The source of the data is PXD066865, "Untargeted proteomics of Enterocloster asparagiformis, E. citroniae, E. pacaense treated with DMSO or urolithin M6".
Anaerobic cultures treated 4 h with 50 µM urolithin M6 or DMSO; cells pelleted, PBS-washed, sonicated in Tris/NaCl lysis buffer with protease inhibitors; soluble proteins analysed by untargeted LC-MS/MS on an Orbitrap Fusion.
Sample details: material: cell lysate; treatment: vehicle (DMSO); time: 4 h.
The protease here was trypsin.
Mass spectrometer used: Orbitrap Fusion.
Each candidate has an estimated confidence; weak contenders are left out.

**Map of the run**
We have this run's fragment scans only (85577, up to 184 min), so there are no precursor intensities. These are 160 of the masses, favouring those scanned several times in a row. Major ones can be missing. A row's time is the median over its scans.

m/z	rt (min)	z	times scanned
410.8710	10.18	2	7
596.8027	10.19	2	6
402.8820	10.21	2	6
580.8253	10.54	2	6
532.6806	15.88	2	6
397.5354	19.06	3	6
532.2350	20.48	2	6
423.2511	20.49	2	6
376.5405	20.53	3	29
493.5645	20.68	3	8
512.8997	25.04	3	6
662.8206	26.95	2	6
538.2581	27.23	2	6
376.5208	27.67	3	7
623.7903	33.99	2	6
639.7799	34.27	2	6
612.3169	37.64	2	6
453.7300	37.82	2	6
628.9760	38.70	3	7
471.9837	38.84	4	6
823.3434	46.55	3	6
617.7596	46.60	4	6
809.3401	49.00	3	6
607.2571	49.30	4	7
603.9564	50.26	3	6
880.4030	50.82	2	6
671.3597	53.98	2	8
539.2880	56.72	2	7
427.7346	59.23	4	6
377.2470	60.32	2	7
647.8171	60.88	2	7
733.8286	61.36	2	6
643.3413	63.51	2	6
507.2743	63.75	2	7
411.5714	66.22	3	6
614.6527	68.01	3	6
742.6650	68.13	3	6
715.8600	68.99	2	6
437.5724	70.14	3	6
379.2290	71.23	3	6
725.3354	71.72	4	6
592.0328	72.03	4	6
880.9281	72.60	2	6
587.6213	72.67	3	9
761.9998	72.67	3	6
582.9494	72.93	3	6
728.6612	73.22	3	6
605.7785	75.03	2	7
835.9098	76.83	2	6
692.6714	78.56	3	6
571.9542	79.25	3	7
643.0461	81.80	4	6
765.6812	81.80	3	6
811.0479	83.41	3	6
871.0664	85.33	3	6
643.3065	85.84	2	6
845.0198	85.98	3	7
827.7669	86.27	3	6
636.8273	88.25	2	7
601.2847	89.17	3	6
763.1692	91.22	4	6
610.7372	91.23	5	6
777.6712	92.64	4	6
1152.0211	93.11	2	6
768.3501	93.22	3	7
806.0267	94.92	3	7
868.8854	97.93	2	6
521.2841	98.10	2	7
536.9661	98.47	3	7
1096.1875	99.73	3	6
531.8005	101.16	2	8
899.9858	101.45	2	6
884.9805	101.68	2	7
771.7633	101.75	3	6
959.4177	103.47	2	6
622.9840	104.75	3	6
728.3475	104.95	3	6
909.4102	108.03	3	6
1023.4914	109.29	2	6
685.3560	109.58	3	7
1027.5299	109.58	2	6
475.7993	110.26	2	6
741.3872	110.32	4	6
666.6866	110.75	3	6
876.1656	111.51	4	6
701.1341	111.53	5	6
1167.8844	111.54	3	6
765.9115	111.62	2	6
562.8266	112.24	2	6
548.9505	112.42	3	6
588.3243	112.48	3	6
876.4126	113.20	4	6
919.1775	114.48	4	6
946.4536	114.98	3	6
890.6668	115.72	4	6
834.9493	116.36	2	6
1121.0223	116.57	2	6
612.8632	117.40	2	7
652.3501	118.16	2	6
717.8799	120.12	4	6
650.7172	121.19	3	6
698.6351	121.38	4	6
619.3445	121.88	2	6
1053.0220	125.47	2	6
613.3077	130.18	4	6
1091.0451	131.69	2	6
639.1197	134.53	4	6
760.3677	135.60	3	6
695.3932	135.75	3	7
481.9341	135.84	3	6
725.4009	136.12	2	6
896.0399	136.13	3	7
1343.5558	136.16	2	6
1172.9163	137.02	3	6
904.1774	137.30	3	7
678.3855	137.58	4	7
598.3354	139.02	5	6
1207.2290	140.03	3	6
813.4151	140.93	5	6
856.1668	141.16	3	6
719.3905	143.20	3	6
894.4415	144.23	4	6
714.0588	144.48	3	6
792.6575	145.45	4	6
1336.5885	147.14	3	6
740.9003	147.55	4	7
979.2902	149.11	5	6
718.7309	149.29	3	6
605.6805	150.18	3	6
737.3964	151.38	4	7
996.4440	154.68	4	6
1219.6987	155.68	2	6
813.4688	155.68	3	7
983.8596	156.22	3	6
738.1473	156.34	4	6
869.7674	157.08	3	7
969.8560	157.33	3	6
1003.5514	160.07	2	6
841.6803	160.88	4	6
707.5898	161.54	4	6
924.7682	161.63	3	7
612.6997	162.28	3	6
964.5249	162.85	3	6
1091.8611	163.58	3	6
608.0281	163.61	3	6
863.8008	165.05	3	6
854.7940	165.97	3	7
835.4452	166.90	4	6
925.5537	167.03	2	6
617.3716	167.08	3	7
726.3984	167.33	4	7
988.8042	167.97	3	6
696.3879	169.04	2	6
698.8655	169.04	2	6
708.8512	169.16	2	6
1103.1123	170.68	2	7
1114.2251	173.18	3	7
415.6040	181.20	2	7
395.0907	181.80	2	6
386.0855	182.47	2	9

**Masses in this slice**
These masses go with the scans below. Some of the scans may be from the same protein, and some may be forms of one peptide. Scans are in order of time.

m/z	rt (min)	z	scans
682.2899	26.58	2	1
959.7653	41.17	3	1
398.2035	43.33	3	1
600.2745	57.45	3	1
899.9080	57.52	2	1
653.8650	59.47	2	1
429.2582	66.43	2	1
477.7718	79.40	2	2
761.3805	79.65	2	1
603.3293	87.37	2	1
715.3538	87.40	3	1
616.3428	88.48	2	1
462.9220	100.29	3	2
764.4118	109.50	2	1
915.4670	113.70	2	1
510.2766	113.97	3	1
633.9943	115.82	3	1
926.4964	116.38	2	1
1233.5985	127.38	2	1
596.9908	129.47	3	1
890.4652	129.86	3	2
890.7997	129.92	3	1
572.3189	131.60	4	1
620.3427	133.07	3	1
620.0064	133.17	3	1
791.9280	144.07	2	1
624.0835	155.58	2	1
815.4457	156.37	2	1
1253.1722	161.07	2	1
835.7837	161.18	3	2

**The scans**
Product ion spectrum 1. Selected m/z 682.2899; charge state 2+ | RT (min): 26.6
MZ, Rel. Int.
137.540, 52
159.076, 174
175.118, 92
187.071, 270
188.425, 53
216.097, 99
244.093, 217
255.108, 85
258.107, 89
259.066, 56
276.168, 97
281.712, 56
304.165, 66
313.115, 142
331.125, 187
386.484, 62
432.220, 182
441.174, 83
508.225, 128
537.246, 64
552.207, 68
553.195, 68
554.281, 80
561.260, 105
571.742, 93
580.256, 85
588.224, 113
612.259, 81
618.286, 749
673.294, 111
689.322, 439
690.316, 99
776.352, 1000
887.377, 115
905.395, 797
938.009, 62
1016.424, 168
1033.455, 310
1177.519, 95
Ions assigned: y1 (175.118), y2 (304.165), y3 (432.220), y4 (561.260), y5 (618.286), y6 (689.322), y7 (776.352), y8 (905.395), y9 (1033.455), y11 (1177.519), b2 (187.071), b3 (244.093), b4 (331.125), b6 (588.224), y8-H2O (887.377), y9-NH3 (1016.424), y9-H2O(2+) (508.225), y11-H2O(2+) (580.256), b4-H2O (313.115), b5-H2O (441.174), a2 (159.076), a3 (216.097), int(QE) (258.107)
Sequence: DAGSQESAGEQER
Certainty: very strong, 99%
Source protein: Uncharacterized protein (CLOSTASPAR_06405, C0DAV0, [Clostridium] asparagiforme)

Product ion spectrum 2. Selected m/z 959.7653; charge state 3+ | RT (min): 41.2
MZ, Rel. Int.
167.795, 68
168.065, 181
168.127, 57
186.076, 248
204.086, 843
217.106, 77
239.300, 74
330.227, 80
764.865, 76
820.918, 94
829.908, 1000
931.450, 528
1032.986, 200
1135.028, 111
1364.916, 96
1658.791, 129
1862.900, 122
Ions assigned: none
Sequence: unidentified

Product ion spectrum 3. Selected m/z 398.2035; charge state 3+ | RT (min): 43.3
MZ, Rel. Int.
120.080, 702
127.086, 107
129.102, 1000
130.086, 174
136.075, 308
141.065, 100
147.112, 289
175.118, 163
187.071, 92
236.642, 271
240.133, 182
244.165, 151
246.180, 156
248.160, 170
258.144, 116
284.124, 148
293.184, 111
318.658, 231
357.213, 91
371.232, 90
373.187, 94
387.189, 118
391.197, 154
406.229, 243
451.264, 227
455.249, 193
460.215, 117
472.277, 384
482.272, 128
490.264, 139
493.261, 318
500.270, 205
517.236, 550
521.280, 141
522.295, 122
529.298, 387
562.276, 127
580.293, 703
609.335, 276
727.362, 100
Ions assigned: y1 (147.112), y2 (246.180), y4 (472.277), y4(2+) (236.642), y5 (529.298), b4 (460.215), b5 (517.236), y1-H2O (129.102), y1-NH3 (130.086), y3-H2O (357.213), y4-NH3 (455.249), int(GPE) (284.124), immonium F (120.080)
Sequence: SRSEGFGPEVK
Certainty: very strong, 99%
Source protein: Glutamyl-tRNA(Gln) amidotransferase subunit A (gatA, A0ABV1D452, Enterocloster hominis)

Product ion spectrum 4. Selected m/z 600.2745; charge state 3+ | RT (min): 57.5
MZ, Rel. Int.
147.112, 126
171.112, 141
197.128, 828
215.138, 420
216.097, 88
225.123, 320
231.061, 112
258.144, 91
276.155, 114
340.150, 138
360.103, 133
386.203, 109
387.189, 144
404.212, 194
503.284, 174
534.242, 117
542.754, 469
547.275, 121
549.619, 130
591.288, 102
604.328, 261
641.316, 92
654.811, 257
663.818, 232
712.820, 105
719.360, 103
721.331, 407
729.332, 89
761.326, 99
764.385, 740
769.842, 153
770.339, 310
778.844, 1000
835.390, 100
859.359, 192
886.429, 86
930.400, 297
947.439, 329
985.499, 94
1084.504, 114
Ions assigned: y1 (147.112), y2 (276.155), y3 (404.212), y4 (503.284), y5 (604.328), y6 (719.360), y8 (947.439), y9 (1084.504), y9(2+) (542.754), y11(2+) (663.818), y12(2+) (721.331), y13(2+) (778.844), y14(2+) (835.390), y2-H2O (258.144), y3-H2O (386.203), y3-NH3 (387.189), y8-NH3 (930.400), y9-NH3(2+) (534.242), y11-H2O(2+) (654.811), y12-NH3(2+) (712.820), y13-H2O(2+) (769.842), y13-NH3(2+) (770.339), b2-H2O (225.123), b3-H2O (340.150), a2 (215.138), int(DD) (231.061), int(DDE) (360.103)
Sequence: ELDDELHNNDTVQEK
Certainty: very strong, 99%
Source protein: Uncharacterized protein (CLOSTASPAR_06405, C0DAV0, [Clostridium] asparagiforme)

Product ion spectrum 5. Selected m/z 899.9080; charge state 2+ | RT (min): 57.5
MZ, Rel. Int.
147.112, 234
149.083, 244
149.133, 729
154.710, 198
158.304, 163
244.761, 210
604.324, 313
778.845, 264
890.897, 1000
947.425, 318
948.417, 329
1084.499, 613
Same neutral mass as scan 4, in a different charge state and at about the same time. Recurring here: that scan's y1, y5, y8, y9 and y13(2+).
Ions assigned: y1 (147.112), y5 (604.324), y8 (947.425), y9 (1084.499), y13(2+) (778.845), b8-H2O (948.417), p-H2O(2+) (890.897)
Sequence: ELDDELHNNDTVQEK
Certainty: strong, 90%
Source protein: Uncharacterized protein (CLOSTASPAR_06405, C0DAV0, [Clostridium] asparagiforme)

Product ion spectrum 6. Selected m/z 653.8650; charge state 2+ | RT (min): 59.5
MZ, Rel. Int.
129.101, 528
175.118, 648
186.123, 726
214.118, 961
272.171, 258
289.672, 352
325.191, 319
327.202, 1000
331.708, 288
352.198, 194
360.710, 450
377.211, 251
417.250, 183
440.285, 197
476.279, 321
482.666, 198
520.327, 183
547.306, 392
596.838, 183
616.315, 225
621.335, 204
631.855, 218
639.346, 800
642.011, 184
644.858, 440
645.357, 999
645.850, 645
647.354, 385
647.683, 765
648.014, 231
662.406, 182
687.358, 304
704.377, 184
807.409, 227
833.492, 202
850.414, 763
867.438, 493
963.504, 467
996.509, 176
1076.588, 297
Ions assigned: y1 (175.118), y6 (704.377), y7 (867.438), y9(2+) (547.306), y10(2+) (596.838), b2 (214.118), b3 (327.202), b4 (440.285), y5-NH3 (616.315), y7-NH3 (850.414), y8-NH3 (963.504), y9-NH3 (1076.588), a2 (186.123), p-H2O(2+) (644.858)
Sequence: NVLIYATSNRR
Certainty: very strong, 99%
Source protein: Uncharacterized protein (CLOSTASPAR_06405, C0DAV0, [Clostridium] asparagiforme)

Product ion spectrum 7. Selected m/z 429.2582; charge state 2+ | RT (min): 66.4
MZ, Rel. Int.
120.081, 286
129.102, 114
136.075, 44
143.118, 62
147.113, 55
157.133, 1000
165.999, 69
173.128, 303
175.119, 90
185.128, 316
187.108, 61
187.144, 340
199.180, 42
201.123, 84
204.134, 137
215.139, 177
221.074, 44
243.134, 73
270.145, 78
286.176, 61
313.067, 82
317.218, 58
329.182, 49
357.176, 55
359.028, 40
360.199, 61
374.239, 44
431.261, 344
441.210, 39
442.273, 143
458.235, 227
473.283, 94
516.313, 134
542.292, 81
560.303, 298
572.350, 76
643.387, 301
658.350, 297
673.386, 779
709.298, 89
Ions assigned: y1 (147.113), y2 (204.134), y3 (317.218), y4 (374.239), y5 (431.261), y6 (560.303), y7 (673.386), b2 (185.128), y1-H2O (129.102), y2-NH3 (187.108), y6-H2O (542.292), a2 (157.133), int(LE-CO) (215.139), int(LE) (243.134), int(LEGG) (357.176)
Sequence: AILEGGLGK
Certainty: very strong, 99%
Source protein: Uncharacterized protein (CLOSTASPAR_06405, C0DAV0, [Clostridium] asparagiforme)

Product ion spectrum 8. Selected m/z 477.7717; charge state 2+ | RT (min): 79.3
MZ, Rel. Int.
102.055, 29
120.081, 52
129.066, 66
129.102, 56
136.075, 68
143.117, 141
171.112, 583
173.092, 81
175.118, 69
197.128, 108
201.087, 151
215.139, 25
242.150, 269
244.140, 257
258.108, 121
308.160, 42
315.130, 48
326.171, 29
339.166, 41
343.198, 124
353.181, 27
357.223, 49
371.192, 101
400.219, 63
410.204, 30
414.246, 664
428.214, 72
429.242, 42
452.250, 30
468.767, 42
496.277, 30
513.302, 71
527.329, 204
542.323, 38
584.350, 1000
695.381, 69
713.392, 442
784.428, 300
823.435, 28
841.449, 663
Ions assigned: y1 (175.118), y6 (713.392), y7 (784.428), y8 (841.449), b2 (171.112), b3 (242.150), y6-H2O (695.381), y8-H2O (823.435), a2 (143.117), p-H2O(2+) (468.767), int(GA) (129.066), int(AE-CO) (173.092), int(AE) (201.087), immonium E (102.055)
Sequence: LGAPLQAER
Certainty: moderate, 70%
Source protein: Radical SAM domain protein (CLOSTASPAR_06201, C0DA98, [Clostridium] asparagiforme), if the peptide is right

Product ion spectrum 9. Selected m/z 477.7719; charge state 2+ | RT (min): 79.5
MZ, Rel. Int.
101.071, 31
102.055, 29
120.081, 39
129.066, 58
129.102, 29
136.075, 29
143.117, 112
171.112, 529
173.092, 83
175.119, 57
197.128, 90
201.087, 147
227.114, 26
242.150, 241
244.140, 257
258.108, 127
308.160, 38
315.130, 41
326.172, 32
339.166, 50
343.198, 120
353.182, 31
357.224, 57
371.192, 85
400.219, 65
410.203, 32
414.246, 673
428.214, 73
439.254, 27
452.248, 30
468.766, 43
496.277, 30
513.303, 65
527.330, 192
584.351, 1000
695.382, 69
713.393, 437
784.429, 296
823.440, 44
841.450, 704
Ions assigned: y1 (175.119), y6 (713.393), y7 (784.429), y8 (841.450), b2 (171.112), b3 (242.150), y6-H2O (695.382), y8-H2O (823.440), a2 (143.117), p-H2O(2+) (468.766), int(GA) (129.066), int(AE-CO) (173.092), int(AE) (201.087), immonium Q (101.071), immonium E (102.055)
Sequence: LGAPLQAER
Certainty: moderate, 70%
Source protein: Radical SAM domain protein (CLOSTASPAR_06201, C0DA98, [Clostridium] asparagiforme), if the peptide is right

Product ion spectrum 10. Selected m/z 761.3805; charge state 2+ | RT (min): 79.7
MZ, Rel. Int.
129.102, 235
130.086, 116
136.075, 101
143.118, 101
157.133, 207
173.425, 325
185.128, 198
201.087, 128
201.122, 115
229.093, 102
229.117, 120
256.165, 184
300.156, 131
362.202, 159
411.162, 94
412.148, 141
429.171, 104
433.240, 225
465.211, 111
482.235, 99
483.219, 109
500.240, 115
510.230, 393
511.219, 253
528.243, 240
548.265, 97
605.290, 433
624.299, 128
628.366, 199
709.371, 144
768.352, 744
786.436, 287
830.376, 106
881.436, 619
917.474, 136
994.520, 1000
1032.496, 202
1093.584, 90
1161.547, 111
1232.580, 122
Ions assigned: y4 (362.202), y5 (433.240), y6 (548.265), y7 (605.290), y8 (768.352), y9 (881.436), y10 (994.520), y11 (1093.584), b2 (201.087), b4 (429.171), b5 (528.243), b8 (917.474), y1-H2O (129.102), y1-NH3 (130.086), b4-H2O (411.162), b4-NH3 (412.148), b5-H2O (510.230), b5-NH3 (511.219), b6-NH3 (624.299), int(NN) (229.093), immonium Y (136.075)
Sequence: EANNVLLYGDAGTGK
Certainty: very strong, 99%
Source protein: Uncharacterized protein (CLOSTASPAR_06405, C0DAV0, [Clostridium] asparagiforme)

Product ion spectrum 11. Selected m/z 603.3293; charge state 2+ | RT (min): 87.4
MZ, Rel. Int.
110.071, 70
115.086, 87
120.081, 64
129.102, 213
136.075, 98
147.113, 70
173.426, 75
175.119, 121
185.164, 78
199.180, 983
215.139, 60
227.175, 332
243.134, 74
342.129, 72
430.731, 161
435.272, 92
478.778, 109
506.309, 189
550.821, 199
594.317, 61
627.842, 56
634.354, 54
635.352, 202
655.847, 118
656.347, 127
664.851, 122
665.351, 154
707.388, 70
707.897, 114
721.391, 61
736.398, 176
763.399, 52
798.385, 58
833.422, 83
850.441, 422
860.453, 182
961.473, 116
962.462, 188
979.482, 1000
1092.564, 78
Ions assigned: y1 (175.119), y3 (435.272), y4 (506.309), y5 (635.352), y6 (736.398), y7 (850.441), y8 (979.482), y9 (1092.564), b2 (227.175), y8-H2O (961.473), y8-NH3 (962.462), a2 (199.180), int(IE-CO) (215.139), int(IE) (243.134), immonium F (120.081)
Sequence: LIENTEAFIR
Certainty: very strong, 99%
Source protein: Uncharacterized protein (CLOSTASPAR_06405, C0DAV0, [Clostridium] asparagiforme)

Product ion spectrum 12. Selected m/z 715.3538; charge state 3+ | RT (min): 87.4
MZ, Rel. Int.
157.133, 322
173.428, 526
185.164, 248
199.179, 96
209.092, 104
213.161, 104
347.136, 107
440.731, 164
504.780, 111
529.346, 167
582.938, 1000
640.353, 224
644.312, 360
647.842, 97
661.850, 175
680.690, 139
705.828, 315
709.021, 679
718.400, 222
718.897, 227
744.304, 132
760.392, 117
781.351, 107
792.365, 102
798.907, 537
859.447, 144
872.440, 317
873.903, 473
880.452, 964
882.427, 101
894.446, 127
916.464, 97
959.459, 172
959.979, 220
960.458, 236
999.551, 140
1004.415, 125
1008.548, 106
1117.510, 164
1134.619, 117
Ions assigned: y8 (880.452), y8(2+) (440.731), y9 (1008.548), y9(2+) (504.780), y12(2+) (640.353), y14(2+) (718.400), y15(2+) (798.907), y16(2+) (872.440), b2-NH3 (209.092), b10-H2O (1004.415), p-H2O(3+) (709.021), y14(2+) iso1 (718.897)
Sequence: QPSSFC[+58.0055]GVTGIKPTYGTVSR via the M+1 peak
Certainty: strong, 90%
Source protein: Glutamyl-tRNA(Gln) amidotransferase subunit A (gatA, A0ABV1D452, Enterocloster hominis)

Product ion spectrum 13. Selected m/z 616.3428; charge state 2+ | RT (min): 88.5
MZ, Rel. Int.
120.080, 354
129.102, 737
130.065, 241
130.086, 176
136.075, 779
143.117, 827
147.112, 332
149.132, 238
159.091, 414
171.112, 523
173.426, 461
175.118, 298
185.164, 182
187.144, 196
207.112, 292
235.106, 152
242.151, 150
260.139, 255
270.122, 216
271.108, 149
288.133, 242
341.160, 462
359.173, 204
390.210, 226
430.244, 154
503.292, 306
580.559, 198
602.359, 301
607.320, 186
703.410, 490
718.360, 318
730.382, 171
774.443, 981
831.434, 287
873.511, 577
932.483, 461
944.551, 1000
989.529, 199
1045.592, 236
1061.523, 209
Ions assigned: y1 (175.118), y3 (390.210), y4 (503.292), y5 (602.359), y6 (703.410), y7 (774.443), y8 (873.511), y9 (944.551), y10 (1045.592), b2 (288.133), b3 (359.173), b2-H2O (270.122), b3-H2O (341.160), a2 (260.139), int(AV-CO) (143.117), int(AV) (171.112), int(AVA) (242.151), immonium W (159.091)
Sequence: WTAVATVISQR
Certainty: very strong, 99%
Source protein: Putative formate C-acetyltransferase (CLOSTASPAR_04587, C0D5P1, [Clostridium] asparagiforme)

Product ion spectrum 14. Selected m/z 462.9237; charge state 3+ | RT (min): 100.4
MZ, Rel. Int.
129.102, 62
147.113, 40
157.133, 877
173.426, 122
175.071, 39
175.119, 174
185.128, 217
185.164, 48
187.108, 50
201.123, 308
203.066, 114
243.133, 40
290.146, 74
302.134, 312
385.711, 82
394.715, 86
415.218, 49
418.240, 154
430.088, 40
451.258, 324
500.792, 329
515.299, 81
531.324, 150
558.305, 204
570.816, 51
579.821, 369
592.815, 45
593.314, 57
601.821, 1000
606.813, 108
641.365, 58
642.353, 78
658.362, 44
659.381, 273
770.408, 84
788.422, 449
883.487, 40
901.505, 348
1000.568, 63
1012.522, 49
Ions assigned: y1 (175.119), y2 (290.146), y3 (418.240), y4 (531.324), y5 (659.381), y6 (788.422), y6(2+) (394.715), y7 (901.505), y7(2+) (451.258), y8 (1000.568), y8(2+) (500.792), y9(2+) (558.305), y10(2+) (601.821), y11(2+) (658.362), b2 (185.128), y5-H2O (641.365), y5-NH3 (642.353), y6-H2O (770.408), y6-H2O(2+) (385.711), y10-H2O(2+) (592.815), a2 (157.133), int(SD-CO) (175.071), int(LS) (201.123), int(SD) (203.066), int(LE) (243.133), int(SDV) (302.134), int(LSDV) (415.218), y10-H2O(2+) iso1 (593.314)
Sequence: ALSDVLEQIKDR
Certainty: very strong, 99%
Source protein: Uncharacterized protein (CLOSTASPAR_06405, C0DAV0, [Clostridium] asparagiforme)

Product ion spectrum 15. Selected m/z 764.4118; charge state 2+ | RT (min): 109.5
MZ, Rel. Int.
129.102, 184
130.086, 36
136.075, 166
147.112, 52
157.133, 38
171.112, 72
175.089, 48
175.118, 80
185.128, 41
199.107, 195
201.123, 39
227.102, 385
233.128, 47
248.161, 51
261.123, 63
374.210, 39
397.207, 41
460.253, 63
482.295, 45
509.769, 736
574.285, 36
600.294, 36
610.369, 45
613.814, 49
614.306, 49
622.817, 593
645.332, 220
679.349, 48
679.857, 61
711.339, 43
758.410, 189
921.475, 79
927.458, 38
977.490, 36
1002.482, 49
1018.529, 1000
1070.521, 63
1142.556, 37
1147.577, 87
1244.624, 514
Ions assigned: y1 (175.118), y4 (460.253), y6 (645.332), y7 (758.410), y8 (921.475), y9 (1018.529), y9(2+) (509.769), y10 (1147.577), y10(2+) (574.285), y11 (1244.624), y11(2+) (622.817), y12(2+) (679.349), b2 (171.112), y11-H2O(2+) (613.814), y11-NH3(2+) (614.306), int(PE-CO) (199.107), int(PE) (227.102), int(PY-CO) (233.128), int(PY) (261.123), int(PYL) (374.210), int(GIPE) (397.207), immonium Y (136.075), y12(2+) iso1 (679.857)
Sequence: IGIPEPYLGQGLDR
Certainty: very strong, 99%
Source protein: a variant or close relative of Glutamyl-tRNA(Gln) amidotransferase subunit A (gatA, A0ABV1D452, Enterocloster hominis)

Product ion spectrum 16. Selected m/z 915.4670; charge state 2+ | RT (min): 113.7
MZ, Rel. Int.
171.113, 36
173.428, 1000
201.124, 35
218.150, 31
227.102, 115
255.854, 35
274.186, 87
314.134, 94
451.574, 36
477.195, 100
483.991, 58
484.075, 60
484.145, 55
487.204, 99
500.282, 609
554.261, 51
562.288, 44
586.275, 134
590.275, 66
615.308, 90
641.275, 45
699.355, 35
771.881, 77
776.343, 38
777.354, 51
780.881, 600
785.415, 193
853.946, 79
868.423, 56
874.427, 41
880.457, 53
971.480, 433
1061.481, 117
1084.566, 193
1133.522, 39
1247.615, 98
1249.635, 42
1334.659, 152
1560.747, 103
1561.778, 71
Ions assigned: y2 (274.186), y4 (500.282), y5 (615.308), y7 (785.415), y9 (971.480), y10 (1084.566), y11 (1247.615), y12 (1334.659), y14 (1560.747), y14(2+) (780.881), b2 (171.113), y14-H2O(2+) (771.881), int(PE) (227.102), int(PES) (314.134), int(PESY) (477.195)
Sequence: IGVPESYLGEGLDPEVR
Certainty: very strong, 99%
Source protein: Glutamyl-tRNA(Gln) amidotransferase subunit A (gatA, A0ABV1D452, Enterocloster hominis)

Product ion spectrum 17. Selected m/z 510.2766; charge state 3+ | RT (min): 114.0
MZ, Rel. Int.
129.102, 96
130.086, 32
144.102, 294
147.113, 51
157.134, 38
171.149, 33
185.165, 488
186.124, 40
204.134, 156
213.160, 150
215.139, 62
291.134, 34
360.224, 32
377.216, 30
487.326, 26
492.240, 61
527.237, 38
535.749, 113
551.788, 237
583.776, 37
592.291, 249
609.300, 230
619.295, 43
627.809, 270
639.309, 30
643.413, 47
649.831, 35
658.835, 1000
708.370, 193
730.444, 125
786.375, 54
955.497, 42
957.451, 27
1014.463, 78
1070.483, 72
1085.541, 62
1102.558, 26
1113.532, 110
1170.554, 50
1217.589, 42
Ions assigned: y1 (147.113), y2 (204.134), y4 (360.224), y8 (955.497), y9 (1102.558), y9(2+) (551.788), y10 (1217.589), y10(2+) (609.300), y11(2+) (658.835), y12(2+) (708.370), b2 (213.160), y1-H2O (129.102), y1-NH3 (130.086), y2-H2O (186.124), y9-NH3 (1085.541), y11-H2O(2+) (649.831), a2 (185.165)
Sequence: LVVDFYREFGVGK
Certainty: very strong, 99%
Source protein: Uncharacterized protein (CLOSTASPAR_06405, C0DAV0, [Clostridium] asparagiforme)

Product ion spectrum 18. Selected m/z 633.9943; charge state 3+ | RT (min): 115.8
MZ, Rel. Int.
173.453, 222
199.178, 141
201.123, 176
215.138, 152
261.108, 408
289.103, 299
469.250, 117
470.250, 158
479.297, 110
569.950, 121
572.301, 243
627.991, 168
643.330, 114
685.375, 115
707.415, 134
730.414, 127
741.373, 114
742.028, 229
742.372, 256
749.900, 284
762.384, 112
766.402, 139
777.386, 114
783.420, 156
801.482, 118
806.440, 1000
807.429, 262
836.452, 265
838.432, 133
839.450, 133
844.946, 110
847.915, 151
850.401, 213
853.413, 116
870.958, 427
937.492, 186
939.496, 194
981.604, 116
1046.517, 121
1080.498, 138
Ions assigned: none
Sequence: unknown

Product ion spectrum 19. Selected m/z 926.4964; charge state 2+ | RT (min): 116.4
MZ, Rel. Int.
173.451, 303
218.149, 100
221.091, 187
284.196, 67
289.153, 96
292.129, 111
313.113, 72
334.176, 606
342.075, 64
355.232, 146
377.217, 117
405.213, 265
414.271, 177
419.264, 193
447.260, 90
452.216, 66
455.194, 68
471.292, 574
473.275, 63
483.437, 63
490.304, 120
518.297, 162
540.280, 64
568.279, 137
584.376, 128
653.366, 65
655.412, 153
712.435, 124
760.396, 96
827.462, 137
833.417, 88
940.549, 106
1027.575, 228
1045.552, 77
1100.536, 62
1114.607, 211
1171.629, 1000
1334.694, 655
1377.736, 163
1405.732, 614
Ions assigned: y2 (218.149), y4 (414.271), y5 (471.292), y6 (584.376), y7 (712.435), y8 (827.462), y9 (940.549), y10 (1027.575), y11 (1114.607), y12 (1171.629), y13 (1334.694), y14 (1405.732), b2 (221.091), b3 (334.176), b4 (447.260), b5 (518.297), a4 (419.264), a5 (490.304), int(GLI) (284.196), int(AYG) (292.129), int(GLIA) (355.232), int(IAYG) (405.213)
Sequence: YGLIAYGSSLDQIGPVAK
Certainty: very strong, 99%
Source protein: Glutamyl-tRNA(Gln) amidotransferase subunit A (gatA, A0ABV1D452, Enterocloster hominis)

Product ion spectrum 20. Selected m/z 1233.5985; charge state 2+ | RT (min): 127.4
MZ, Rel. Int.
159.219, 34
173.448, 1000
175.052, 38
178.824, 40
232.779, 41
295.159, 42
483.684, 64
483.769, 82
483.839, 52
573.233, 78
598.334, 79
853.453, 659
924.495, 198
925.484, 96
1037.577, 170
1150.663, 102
Ions assigned: y6 (598.334), y9 (853.453), y10 (924.495), y11 (1037.577), y12 (1150.663), b5-H2O (573.233)
Sequence: EFDQAFSNYDVILAPASPGTAPR
Certainty: weak, 60%
Source protein: a variant or close relative of Glutamyl-tRNA(Gln) amidotransferase subunit A (gatA, A0ABV1D452, Enterocloster hominis), if the peptide is right

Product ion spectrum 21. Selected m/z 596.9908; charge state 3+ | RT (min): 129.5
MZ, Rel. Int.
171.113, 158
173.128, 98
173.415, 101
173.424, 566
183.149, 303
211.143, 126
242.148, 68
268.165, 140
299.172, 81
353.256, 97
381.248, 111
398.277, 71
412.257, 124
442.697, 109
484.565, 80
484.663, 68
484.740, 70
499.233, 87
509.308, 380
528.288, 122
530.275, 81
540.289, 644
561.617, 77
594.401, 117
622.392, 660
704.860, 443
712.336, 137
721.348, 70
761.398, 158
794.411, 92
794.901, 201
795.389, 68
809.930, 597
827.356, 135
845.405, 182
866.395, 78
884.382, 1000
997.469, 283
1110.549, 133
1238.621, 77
Ions assigned: y5 (712.336), y6 (827.356), y7 (884.382), y7(2+) (442.697), y8 (997.469), y8(2+) (499.233), y9 (1110.549), y12(2+) (704.860), y13(2+) (761.398), y14(2+) (809.930), y14(3+) (540.289), b2 (171.113), b3 (268.165), b4 (381.248), b12 (1238.621), a4 (353.256), int(LP-CO) (183.149), int(LP) (211.143), int(LQ) (242.148), int(GLQ) (299.172), int(IGLQ) (412.257), int(PIGLQ) (509.308), int(PIGLQL) (622.392)
Sequence: GLPIGLQLIGDC[+58.0055]FKEK
Certainty: strong, 90%
Source protein: Glutamyl-tRNA(Gln) amidotransferase subunit A (gatA, A0ABV1D452, Enterocloster hominis)

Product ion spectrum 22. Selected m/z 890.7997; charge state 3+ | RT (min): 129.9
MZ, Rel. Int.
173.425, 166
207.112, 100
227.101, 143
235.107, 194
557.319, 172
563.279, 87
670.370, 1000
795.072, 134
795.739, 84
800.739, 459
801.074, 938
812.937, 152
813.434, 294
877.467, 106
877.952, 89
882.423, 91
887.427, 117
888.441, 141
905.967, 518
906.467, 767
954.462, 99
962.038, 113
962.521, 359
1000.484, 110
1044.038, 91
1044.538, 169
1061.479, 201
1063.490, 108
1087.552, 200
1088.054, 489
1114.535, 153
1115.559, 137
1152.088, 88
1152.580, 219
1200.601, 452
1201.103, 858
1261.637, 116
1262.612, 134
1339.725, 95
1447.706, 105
Ions assigned: y10(2+) (557.319), y12 (1339.725), y12(2+) (670.370), y15(2+) (812.937), y16(2+) (877.467), y17(2+) (905.967), y18(2+) (962.521), y19(2+) (1044.038), y20(2+) (1087.552), y21(2+) (1152.088), y22(2+) (1200.601), y22(3+) (800.739), b17(2+) (906.467), y22(3+) iso1 (801.074), y15(2+) iso1 (813.434), y19(2+) iso1 (1044.538), y20(2+) iso1 (1088.054), y21(2+) iso1 (1152.580), y22(2+) iso1 (1201.103)
Sequence: IGVPESYLGEGLDPEVREAVLEAAR via the M+1 peak
Certainty: strong, 90%
Source protein: Glutamyl-tRNA(Gln) amidotransferase subunit A (gatA, A0ABV1D452, Enterocloster hominis)

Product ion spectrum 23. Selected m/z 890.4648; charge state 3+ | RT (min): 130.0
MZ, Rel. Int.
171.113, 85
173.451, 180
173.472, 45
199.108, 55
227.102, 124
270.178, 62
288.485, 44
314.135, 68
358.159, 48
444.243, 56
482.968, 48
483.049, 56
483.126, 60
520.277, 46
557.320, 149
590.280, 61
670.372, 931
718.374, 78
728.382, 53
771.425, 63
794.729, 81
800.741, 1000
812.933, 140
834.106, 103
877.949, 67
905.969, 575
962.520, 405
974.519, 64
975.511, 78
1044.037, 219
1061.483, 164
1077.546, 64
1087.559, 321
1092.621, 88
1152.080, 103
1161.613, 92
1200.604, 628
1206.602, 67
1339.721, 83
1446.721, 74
Against scan 16, the neutral mass is about 839.45 Da heavier. The peaks in common include scan 16's b2. Moved by the same mass, divided by the ion's charge: scan 16's y4 to 1339.721 (y12 here), y14(2+) to 1200.604 (y22(2+) here).
Ions assigned: y10(2+) (557.320), y12 (1339.721), y12(2+) (670.372), y15(2+) (812.933), y17(2+) (905.969), y18(2+) (962.520), y19(2+) (1044.037), y20(2+) (1087.559), y21(2+) (1152.080), y22(2+) (1200.604), y22(3+) (800.741), b2 (171.113), b3 (270.178), int(PE-CO) (199.108), int(PE) (227.102), int(PES) (314.135), int(PESYL) (590.280)
Sequence: IGVPESYLGEGLDPEVREAVLEAAR
Certainty: strong, 90%
Source protein: Glutamyl-tRNA(Gln) amidotransferase subunit A (gatA, A0ABV1D452, Enterocloster hominis)

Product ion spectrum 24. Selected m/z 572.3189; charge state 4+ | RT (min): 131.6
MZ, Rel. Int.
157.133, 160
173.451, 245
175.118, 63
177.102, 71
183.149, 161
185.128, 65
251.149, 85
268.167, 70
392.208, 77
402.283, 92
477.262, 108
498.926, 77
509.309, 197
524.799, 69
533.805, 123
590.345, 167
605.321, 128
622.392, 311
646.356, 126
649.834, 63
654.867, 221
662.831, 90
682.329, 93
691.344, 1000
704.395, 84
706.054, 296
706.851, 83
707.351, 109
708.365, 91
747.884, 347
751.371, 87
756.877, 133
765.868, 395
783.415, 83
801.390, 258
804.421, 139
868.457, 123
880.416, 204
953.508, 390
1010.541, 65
Compared with scan 21, this peptide measures about 497.30 Da heavier. Recurring here: scan 21's b3. Moved by the same mass, divided by the ion's charge: that scan's y7(2+) to 691.344 (y11(2+) here), y8(2+) to 747.884 (y12(2+) here), y12(2+) to 953.508 (y16(2+) here), y14(3+) to 706.054 (y18(3+) here).
Ions assigned: y1 (175.118), y9(2+) (605.321), y10(2+) (662.831), y11(2+) (691.344), y12(2+) (747.884), y12(3+) (498.926), y13(2+) (804.421), y14(2+) (868.457), y16(2+) (953.508), y18(3+) (706.054), b3 (268.167), y11-H2O(2+) (682.329), int(PIGLQ) (509.309), int(PIGLQL) (622.392)
Sequence: GLPIGLQLIGDC[+58.0055]FKEKDIIR
Certainty: strong, 90%
Source protein: Glutamyl-tRNA(Gln) amidotransferase subunit A (gatA, A0ABV1D452, Enterocloster hominis)

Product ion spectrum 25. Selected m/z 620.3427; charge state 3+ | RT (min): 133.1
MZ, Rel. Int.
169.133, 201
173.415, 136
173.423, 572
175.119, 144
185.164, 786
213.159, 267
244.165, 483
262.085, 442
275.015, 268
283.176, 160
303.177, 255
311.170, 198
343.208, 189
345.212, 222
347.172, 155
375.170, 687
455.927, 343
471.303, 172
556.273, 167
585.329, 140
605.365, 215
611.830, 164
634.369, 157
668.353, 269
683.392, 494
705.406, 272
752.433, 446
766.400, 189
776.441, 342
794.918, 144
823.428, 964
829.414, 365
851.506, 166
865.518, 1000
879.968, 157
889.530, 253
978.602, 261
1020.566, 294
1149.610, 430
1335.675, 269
Ions assigned: y1 (175.119), y3 (343.208), y4 (471.303), y5 (634.369), y6 (705.406), y7 (776.441), y8 (889.530), y9 (1020.566), y10 (1149.610), y11 (1335.675), y11(2+) (668.353), y13(2+) (766.400), y14(2+) (794.918), y15(2+) (823.428), y16(2+) (879.968), b2 (213.159), a2 (185.164), int(GGPV) (311.170)
Sequence: VLGGPVWEMLAAYKPAR via the M+1 peak
Certainty: very strong, 99%
Source protein: Uncharacterized protein (CLOSTASPAR_06405, C0DAV0, [Clostridium] asparagiforme)

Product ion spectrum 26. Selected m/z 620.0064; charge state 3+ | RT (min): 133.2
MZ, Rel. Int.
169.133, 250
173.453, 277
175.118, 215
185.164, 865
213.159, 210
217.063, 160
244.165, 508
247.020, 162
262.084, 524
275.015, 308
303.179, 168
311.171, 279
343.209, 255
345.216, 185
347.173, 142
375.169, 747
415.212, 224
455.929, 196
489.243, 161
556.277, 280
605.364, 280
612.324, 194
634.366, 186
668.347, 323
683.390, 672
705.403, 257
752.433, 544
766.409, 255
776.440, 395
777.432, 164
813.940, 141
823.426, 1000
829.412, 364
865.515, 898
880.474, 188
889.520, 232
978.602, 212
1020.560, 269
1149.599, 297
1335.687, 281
Ions assigned: y1 (175.118), y3 (343.209), y5 (634.366), y6 (705.403), y7 (776.440), y8 (889.520), y9 (1020.560), y10 (1149.599), y11 (1335.687), y11(2+) (668.347), y13(2+) (766.409), y15(2+) (823.426), b2 (213.159), a2 (185.164), int(GGPV) (311.171)
Sequence: VLGGPVWEMLAAYKPAR
Certainty: very strong, 99%
Source protein: Uncharacterized protein (CLOSTASPAR_06405, C0DAV0, [Clostridium] asparagiforme)

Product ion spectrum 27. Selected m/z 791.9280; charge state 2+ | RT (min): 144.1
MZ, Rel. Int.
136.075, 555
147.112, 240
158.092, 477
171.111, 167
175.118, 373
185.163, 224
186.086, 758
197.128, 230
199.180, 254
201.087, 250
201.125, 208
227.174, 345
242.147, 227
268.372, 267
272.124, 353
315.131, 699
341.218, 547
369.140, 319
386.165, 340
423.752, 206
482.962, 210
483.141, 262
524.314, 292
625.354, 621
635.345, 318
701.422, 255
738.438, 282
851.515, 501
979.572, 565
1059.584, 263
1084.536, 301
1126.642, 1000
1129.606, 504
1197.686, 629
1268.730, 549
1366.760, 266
Ions assigned: y1 (147.112), y4 (524.314), y5 (625.354), y6 (738.438), y7 (851.515), y8 (979.572), y9 (1126.642), y10 (1197.686), y11 (1268.730), b2 (186.086), b3 (315.131), b4 (386.165), b4-NH3 (369.140), a2 (158.092), int(LI-CO) (199.180), int(AE) (201.087), int(LI) (227.174), int(QL) (242.147), int(AEA) (272.124), immonium Y (136.075)
Sequence: NAEAAFQLITYLTK
Certainty: weak, 50%
Could also be: NAEAAFQLITYITK - weak, 50%
Mass alone cannot separate the I and L versions.
Source protein: Extracellular solute-binding protein (GPL26_15725, A0A3E2VCK3, Enterocloster citroniae)

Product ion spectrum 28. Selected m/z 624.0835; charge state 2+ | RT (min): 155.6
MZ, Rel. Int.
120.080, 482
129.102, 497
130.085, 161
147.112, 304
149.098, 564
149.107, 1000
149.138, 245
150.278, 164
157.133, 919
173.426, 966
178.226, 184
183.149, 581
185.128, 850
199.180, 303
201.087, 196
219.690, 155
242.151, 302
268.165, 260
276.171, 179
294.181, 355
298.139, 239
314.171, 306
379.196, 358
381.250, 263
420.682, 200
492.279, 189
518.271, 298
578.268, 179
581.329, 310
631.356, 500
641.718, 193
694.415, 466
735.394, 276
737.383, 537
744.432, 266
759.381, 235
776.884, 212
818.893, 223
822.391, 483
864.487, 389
Ions assigned: none
Sequence: no reliable match

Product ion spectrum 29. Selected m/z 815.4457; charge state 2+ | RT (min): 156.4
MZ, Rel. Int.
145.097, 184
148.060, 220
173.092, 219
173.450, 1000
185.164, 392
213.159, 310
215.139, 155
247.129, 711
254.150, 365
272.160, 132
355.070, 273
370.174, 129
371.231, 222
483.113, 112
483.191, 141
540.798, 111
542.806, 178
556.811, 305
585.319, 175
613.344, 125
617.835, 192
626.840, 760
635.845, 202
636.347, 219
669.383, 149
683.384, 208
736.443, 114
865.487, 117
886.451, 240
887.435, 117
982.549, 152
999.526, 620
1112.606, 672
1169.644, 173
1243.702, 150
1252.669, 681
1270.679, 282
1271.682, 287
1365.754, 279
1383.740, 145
Ions assigned: y1 (148.060), y2 (247.129), y9 (982.549), b2 (173.092), b8 (886.451), b9 (999.526), b10 (1112.606), b10(2+) (556.811), b11 (1169.644), b11(2+) (585.319), b12 (1270.679), b12(2+) (635.845), b13 (1383.740), b4-H2O (370.174), b12-H2O (1252.669), b12-H2O(2+) (626.840), b13-H2O (1365.754), b13-H2O(2+) (683.384), a2 (145.097), int(LV-CO) (185.164), int(LV) (213.159), int(IT) (215.139), int(LGT-H2O) (254.150), int(LGT) (272.160), int(GTLV) (371.231), b12(2+) iso1 (636.347), b12 iso1 (1271.682)
Sequence: TASQFITHLLGTLVE
Certainty: very strong, 99%
Source protein: Uncharacterized protein (CLOSTASPAR_06405, C0DAV0, [Clostridium] asparagiforme)

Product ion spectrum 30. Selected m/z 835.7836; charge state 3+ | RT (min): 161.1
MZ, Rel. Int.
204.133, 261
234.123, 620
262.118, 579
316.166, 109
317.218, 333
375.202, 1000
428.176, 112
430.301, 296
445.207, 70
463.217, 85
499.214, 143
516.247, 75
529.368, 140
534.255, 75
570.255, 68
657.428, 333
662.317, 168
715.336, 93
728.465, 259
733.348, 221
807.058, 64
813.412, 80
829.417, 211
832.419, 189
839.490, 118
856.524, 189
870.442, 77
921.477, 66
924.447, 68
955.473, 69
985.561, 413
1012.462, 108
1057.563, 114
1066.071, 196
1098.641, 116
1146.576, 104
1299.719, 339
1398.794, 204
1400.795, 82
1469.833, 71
Ions assigned: y2 (204.133), y3 (317.218), y4 (430.301), y5 (529.368), y7 (657.428), y8 (728.465), y9 (856.524), y10 (985.561), y11 (1098.641), y13 (1299.719), y14 (1398.794), y15 (1469.833), y21(2+) (1066.071), b2 (262.118), b3 (375.202), y9-NH3 (839.490), y21-NH3(2+) (1057.563), a2 (234.123), int(PTYT) (463.217), int(PTYTA) (534.255), int(PTYTAQ) (662.317)
Sequence: NFIPTYTAQAVSNLEQAGAVILGK
Certainty: very strong, 99%
Source protein: a variant or close relative of Glutamyl-tRNA(Gln) amidotransferase subunit A (gatA, A0ABV1D452, Enterocloster hominis)

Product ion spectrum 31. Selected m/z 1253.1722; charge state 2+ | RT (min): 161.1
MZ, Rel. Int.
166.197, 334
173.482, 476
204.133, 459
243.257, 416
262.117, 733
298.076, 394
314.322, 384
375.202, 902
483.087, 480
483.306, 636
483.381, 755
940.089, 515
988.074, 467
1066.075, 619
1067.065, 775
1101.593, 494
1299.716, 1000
Same neutral mass as scan 30, at another charge and at about the same time. Recurring here: scan 30's b2, b3, y2, y13 and y21(2+).
Ions assigned: y2 (204.133), y13 (1299.716), y21(2+) (1066.075), b2 (262.117), b3 (375.202)
Sequence: NFIPTYTAQAVSNLEQAGAVILGK
Certainty: weak, 60%
Source protein: a variant or close relative of Glutamyl-tRNA(Gln) amidotransferase subunit A (gatA, A0ABV1D452, Enterocloster hominis), if the peptide is right

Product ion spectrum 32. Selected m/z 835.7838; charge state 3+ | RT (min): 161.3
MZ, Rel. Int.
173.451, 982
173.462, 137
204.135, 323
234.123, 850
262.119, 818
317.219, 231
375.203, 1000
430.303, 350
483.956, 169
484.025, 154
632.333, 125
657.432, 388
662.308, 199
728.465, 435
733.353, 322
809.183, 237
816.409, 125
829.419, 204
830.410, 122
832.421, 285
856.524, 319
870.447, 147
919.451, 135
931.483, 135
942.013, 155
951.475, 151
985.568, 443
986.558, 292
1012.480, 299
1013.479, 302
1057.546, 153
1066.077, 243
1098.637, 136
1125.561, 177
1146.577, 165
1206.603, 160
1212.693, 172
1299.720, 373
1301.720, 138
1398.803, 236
The same precursor as scan 30 and at about the same time. Shared peaks include that scan's y7, y8, y9, y10, y11, y13, y14 and y21(2+).
Ions assigned: y2 (204.135), y3 (317.219), y4 (430.303), y7 (657.432), y8 (728.465), y9 (856.524), y10 (985.568), y11 (1098.637), y12 (1212.693), y13 (1299.720), y14 (1398.803), y21(2+) (1066.077), b2 (262.119), b3 (375.203), b11 (1206.603), y21-NH3(2+) (1057.546), a2 (234.123)
Sequence: NFIPTYTAQAVSNLEQAGAVILGK
Certainty: very strong, 99%
Source protein: a variant or close relative of Glutamyl-tRNA(Gln) amidotransferase subunit A (gatA, A0ABV1D452, Enterocloster hominis)

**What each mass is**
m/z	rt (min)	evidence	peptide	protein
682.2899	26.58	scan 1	DAGSQESAGEQER	Uncharacterized protein (C0DAV0)
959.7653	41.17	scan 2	unknown	-
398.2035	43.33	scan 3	SRSEGFGPEVK	gatA
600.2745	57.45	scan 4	ELDDELHNNDTVQEK	Uncharacterized protein (C0DAV0)
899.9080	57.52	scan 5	ELDDELHNNDTVQEK	Uncharacterized protein (C0DAV0)
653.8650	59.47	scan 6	NVLIYATSNRR	Uncharacterized protein (C0DAV0)
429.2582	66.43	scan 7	AILEGGLGK	Uncharacterized protein (C0DAV0)
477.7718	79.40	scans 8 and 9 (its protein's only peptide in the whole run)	LGAPLQAER (uncertain)	Radical SAM domain protein (C0DA98), if the peptide is right (rests on one peptide)
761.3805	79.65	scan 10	EANNVLLYGDAGTGK	Uncharacterized protein (C0DAV0)
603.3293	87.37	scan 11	LIENTEAFIR	Uncharacterized protein (C0DAV0)
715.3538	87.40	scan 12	QPSSFC[+58.0055]GVTGIKPTYGTVSR via the M+1 peak	gatA
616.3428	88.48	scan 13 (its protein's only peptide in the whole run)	WTAVATVISQR	Putative formate C-acetyltransferase (C0D5P1) (rests on one peptide)
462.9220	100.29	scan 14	ALSDVLEQIKDR	Uncharacterized protein (C0DAV0)
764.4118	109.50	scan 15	IGIPEPYLGQGLDR	a variant or close relative of gatA
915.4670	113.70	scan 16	IGVPESYLGEGLDPEVR	gatA
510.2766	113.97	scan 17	LVVDFYREFGVGK	Uncharacterized protein (C0DAV0)
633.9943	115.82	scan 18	unknown	-
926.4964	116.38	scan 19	YGLIAYGSSLDQIGPVAK	gatA
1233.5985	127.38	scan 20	EFDQAFSNYDVILAPASPGTAPR (uncertain)	a variant or close relative of gatA, if the peptide is right
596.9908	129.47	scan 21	GLPIGLQLIGDC[+58.0055]FKEK	gatA
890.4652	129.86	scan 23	IGVPESYLGEGLDPEVREAVLEAAR	gatA
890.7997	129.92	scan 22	IGVPESYLGEGLDPEVREAVLEAAR via the M+1 peak	gatA
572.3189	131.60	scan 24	GLPIGLQLIGDC[+58.0055]FKEKDIIR	gatA
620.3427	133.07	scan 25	VLGGPVWEMLAAYKPAR via the M+1 peak	Uncharacterized protein (C0DAV0)
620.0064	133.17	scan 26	VLGGPVWEMLAAYKPAR	Uncharacterized protein (C0DAV0)
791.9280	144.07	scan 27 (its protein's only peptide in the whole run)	NAEAAFQLITYLTK (I or L uncertain)	Extracellular solute-binding protein (A0A3E2VCK3) (rests on one peptide)
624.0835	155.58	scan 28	unknown	-
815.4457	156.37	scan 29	TASQFITHLLGTLVE	Uncharacterized protein (C0DAV0)
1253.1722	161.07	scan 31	NFIPTYTAQAVSNLEQAGAVILGK (uncertain)	a variant or close relative of gatA, if the peptide is right
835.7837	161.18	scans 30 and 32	NFIPTYTAQAVSNLEQAGAVILGK	a variant or close relative of gatA

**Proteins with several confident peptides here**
- Scans 1, 4, 5, 6, 7, 10, 11, 14, 17, 25, 26 and 29: 10 peptides of Uncharacterized protein (CLOSTASPAR_06405, C0DAV0, [Clostridium] asparagiforme). These scans cover residues 33-45, 139-155, 188-200, 244-253, 256-270, 298-309, 334-342, 346-356, 368-382 and 441-455 of its 455 residues.
- Scans 3, 12, 15, 16, 19, 21, 22, 23, 24, 30 and 32: 9 peptides of Glutamyl-tRNA(Gln) amidotransferase subunit A (gatA, A0ABV1D452, Enterocloster hominis) or of its close relatives. Scans 20 and 31 may belong here too.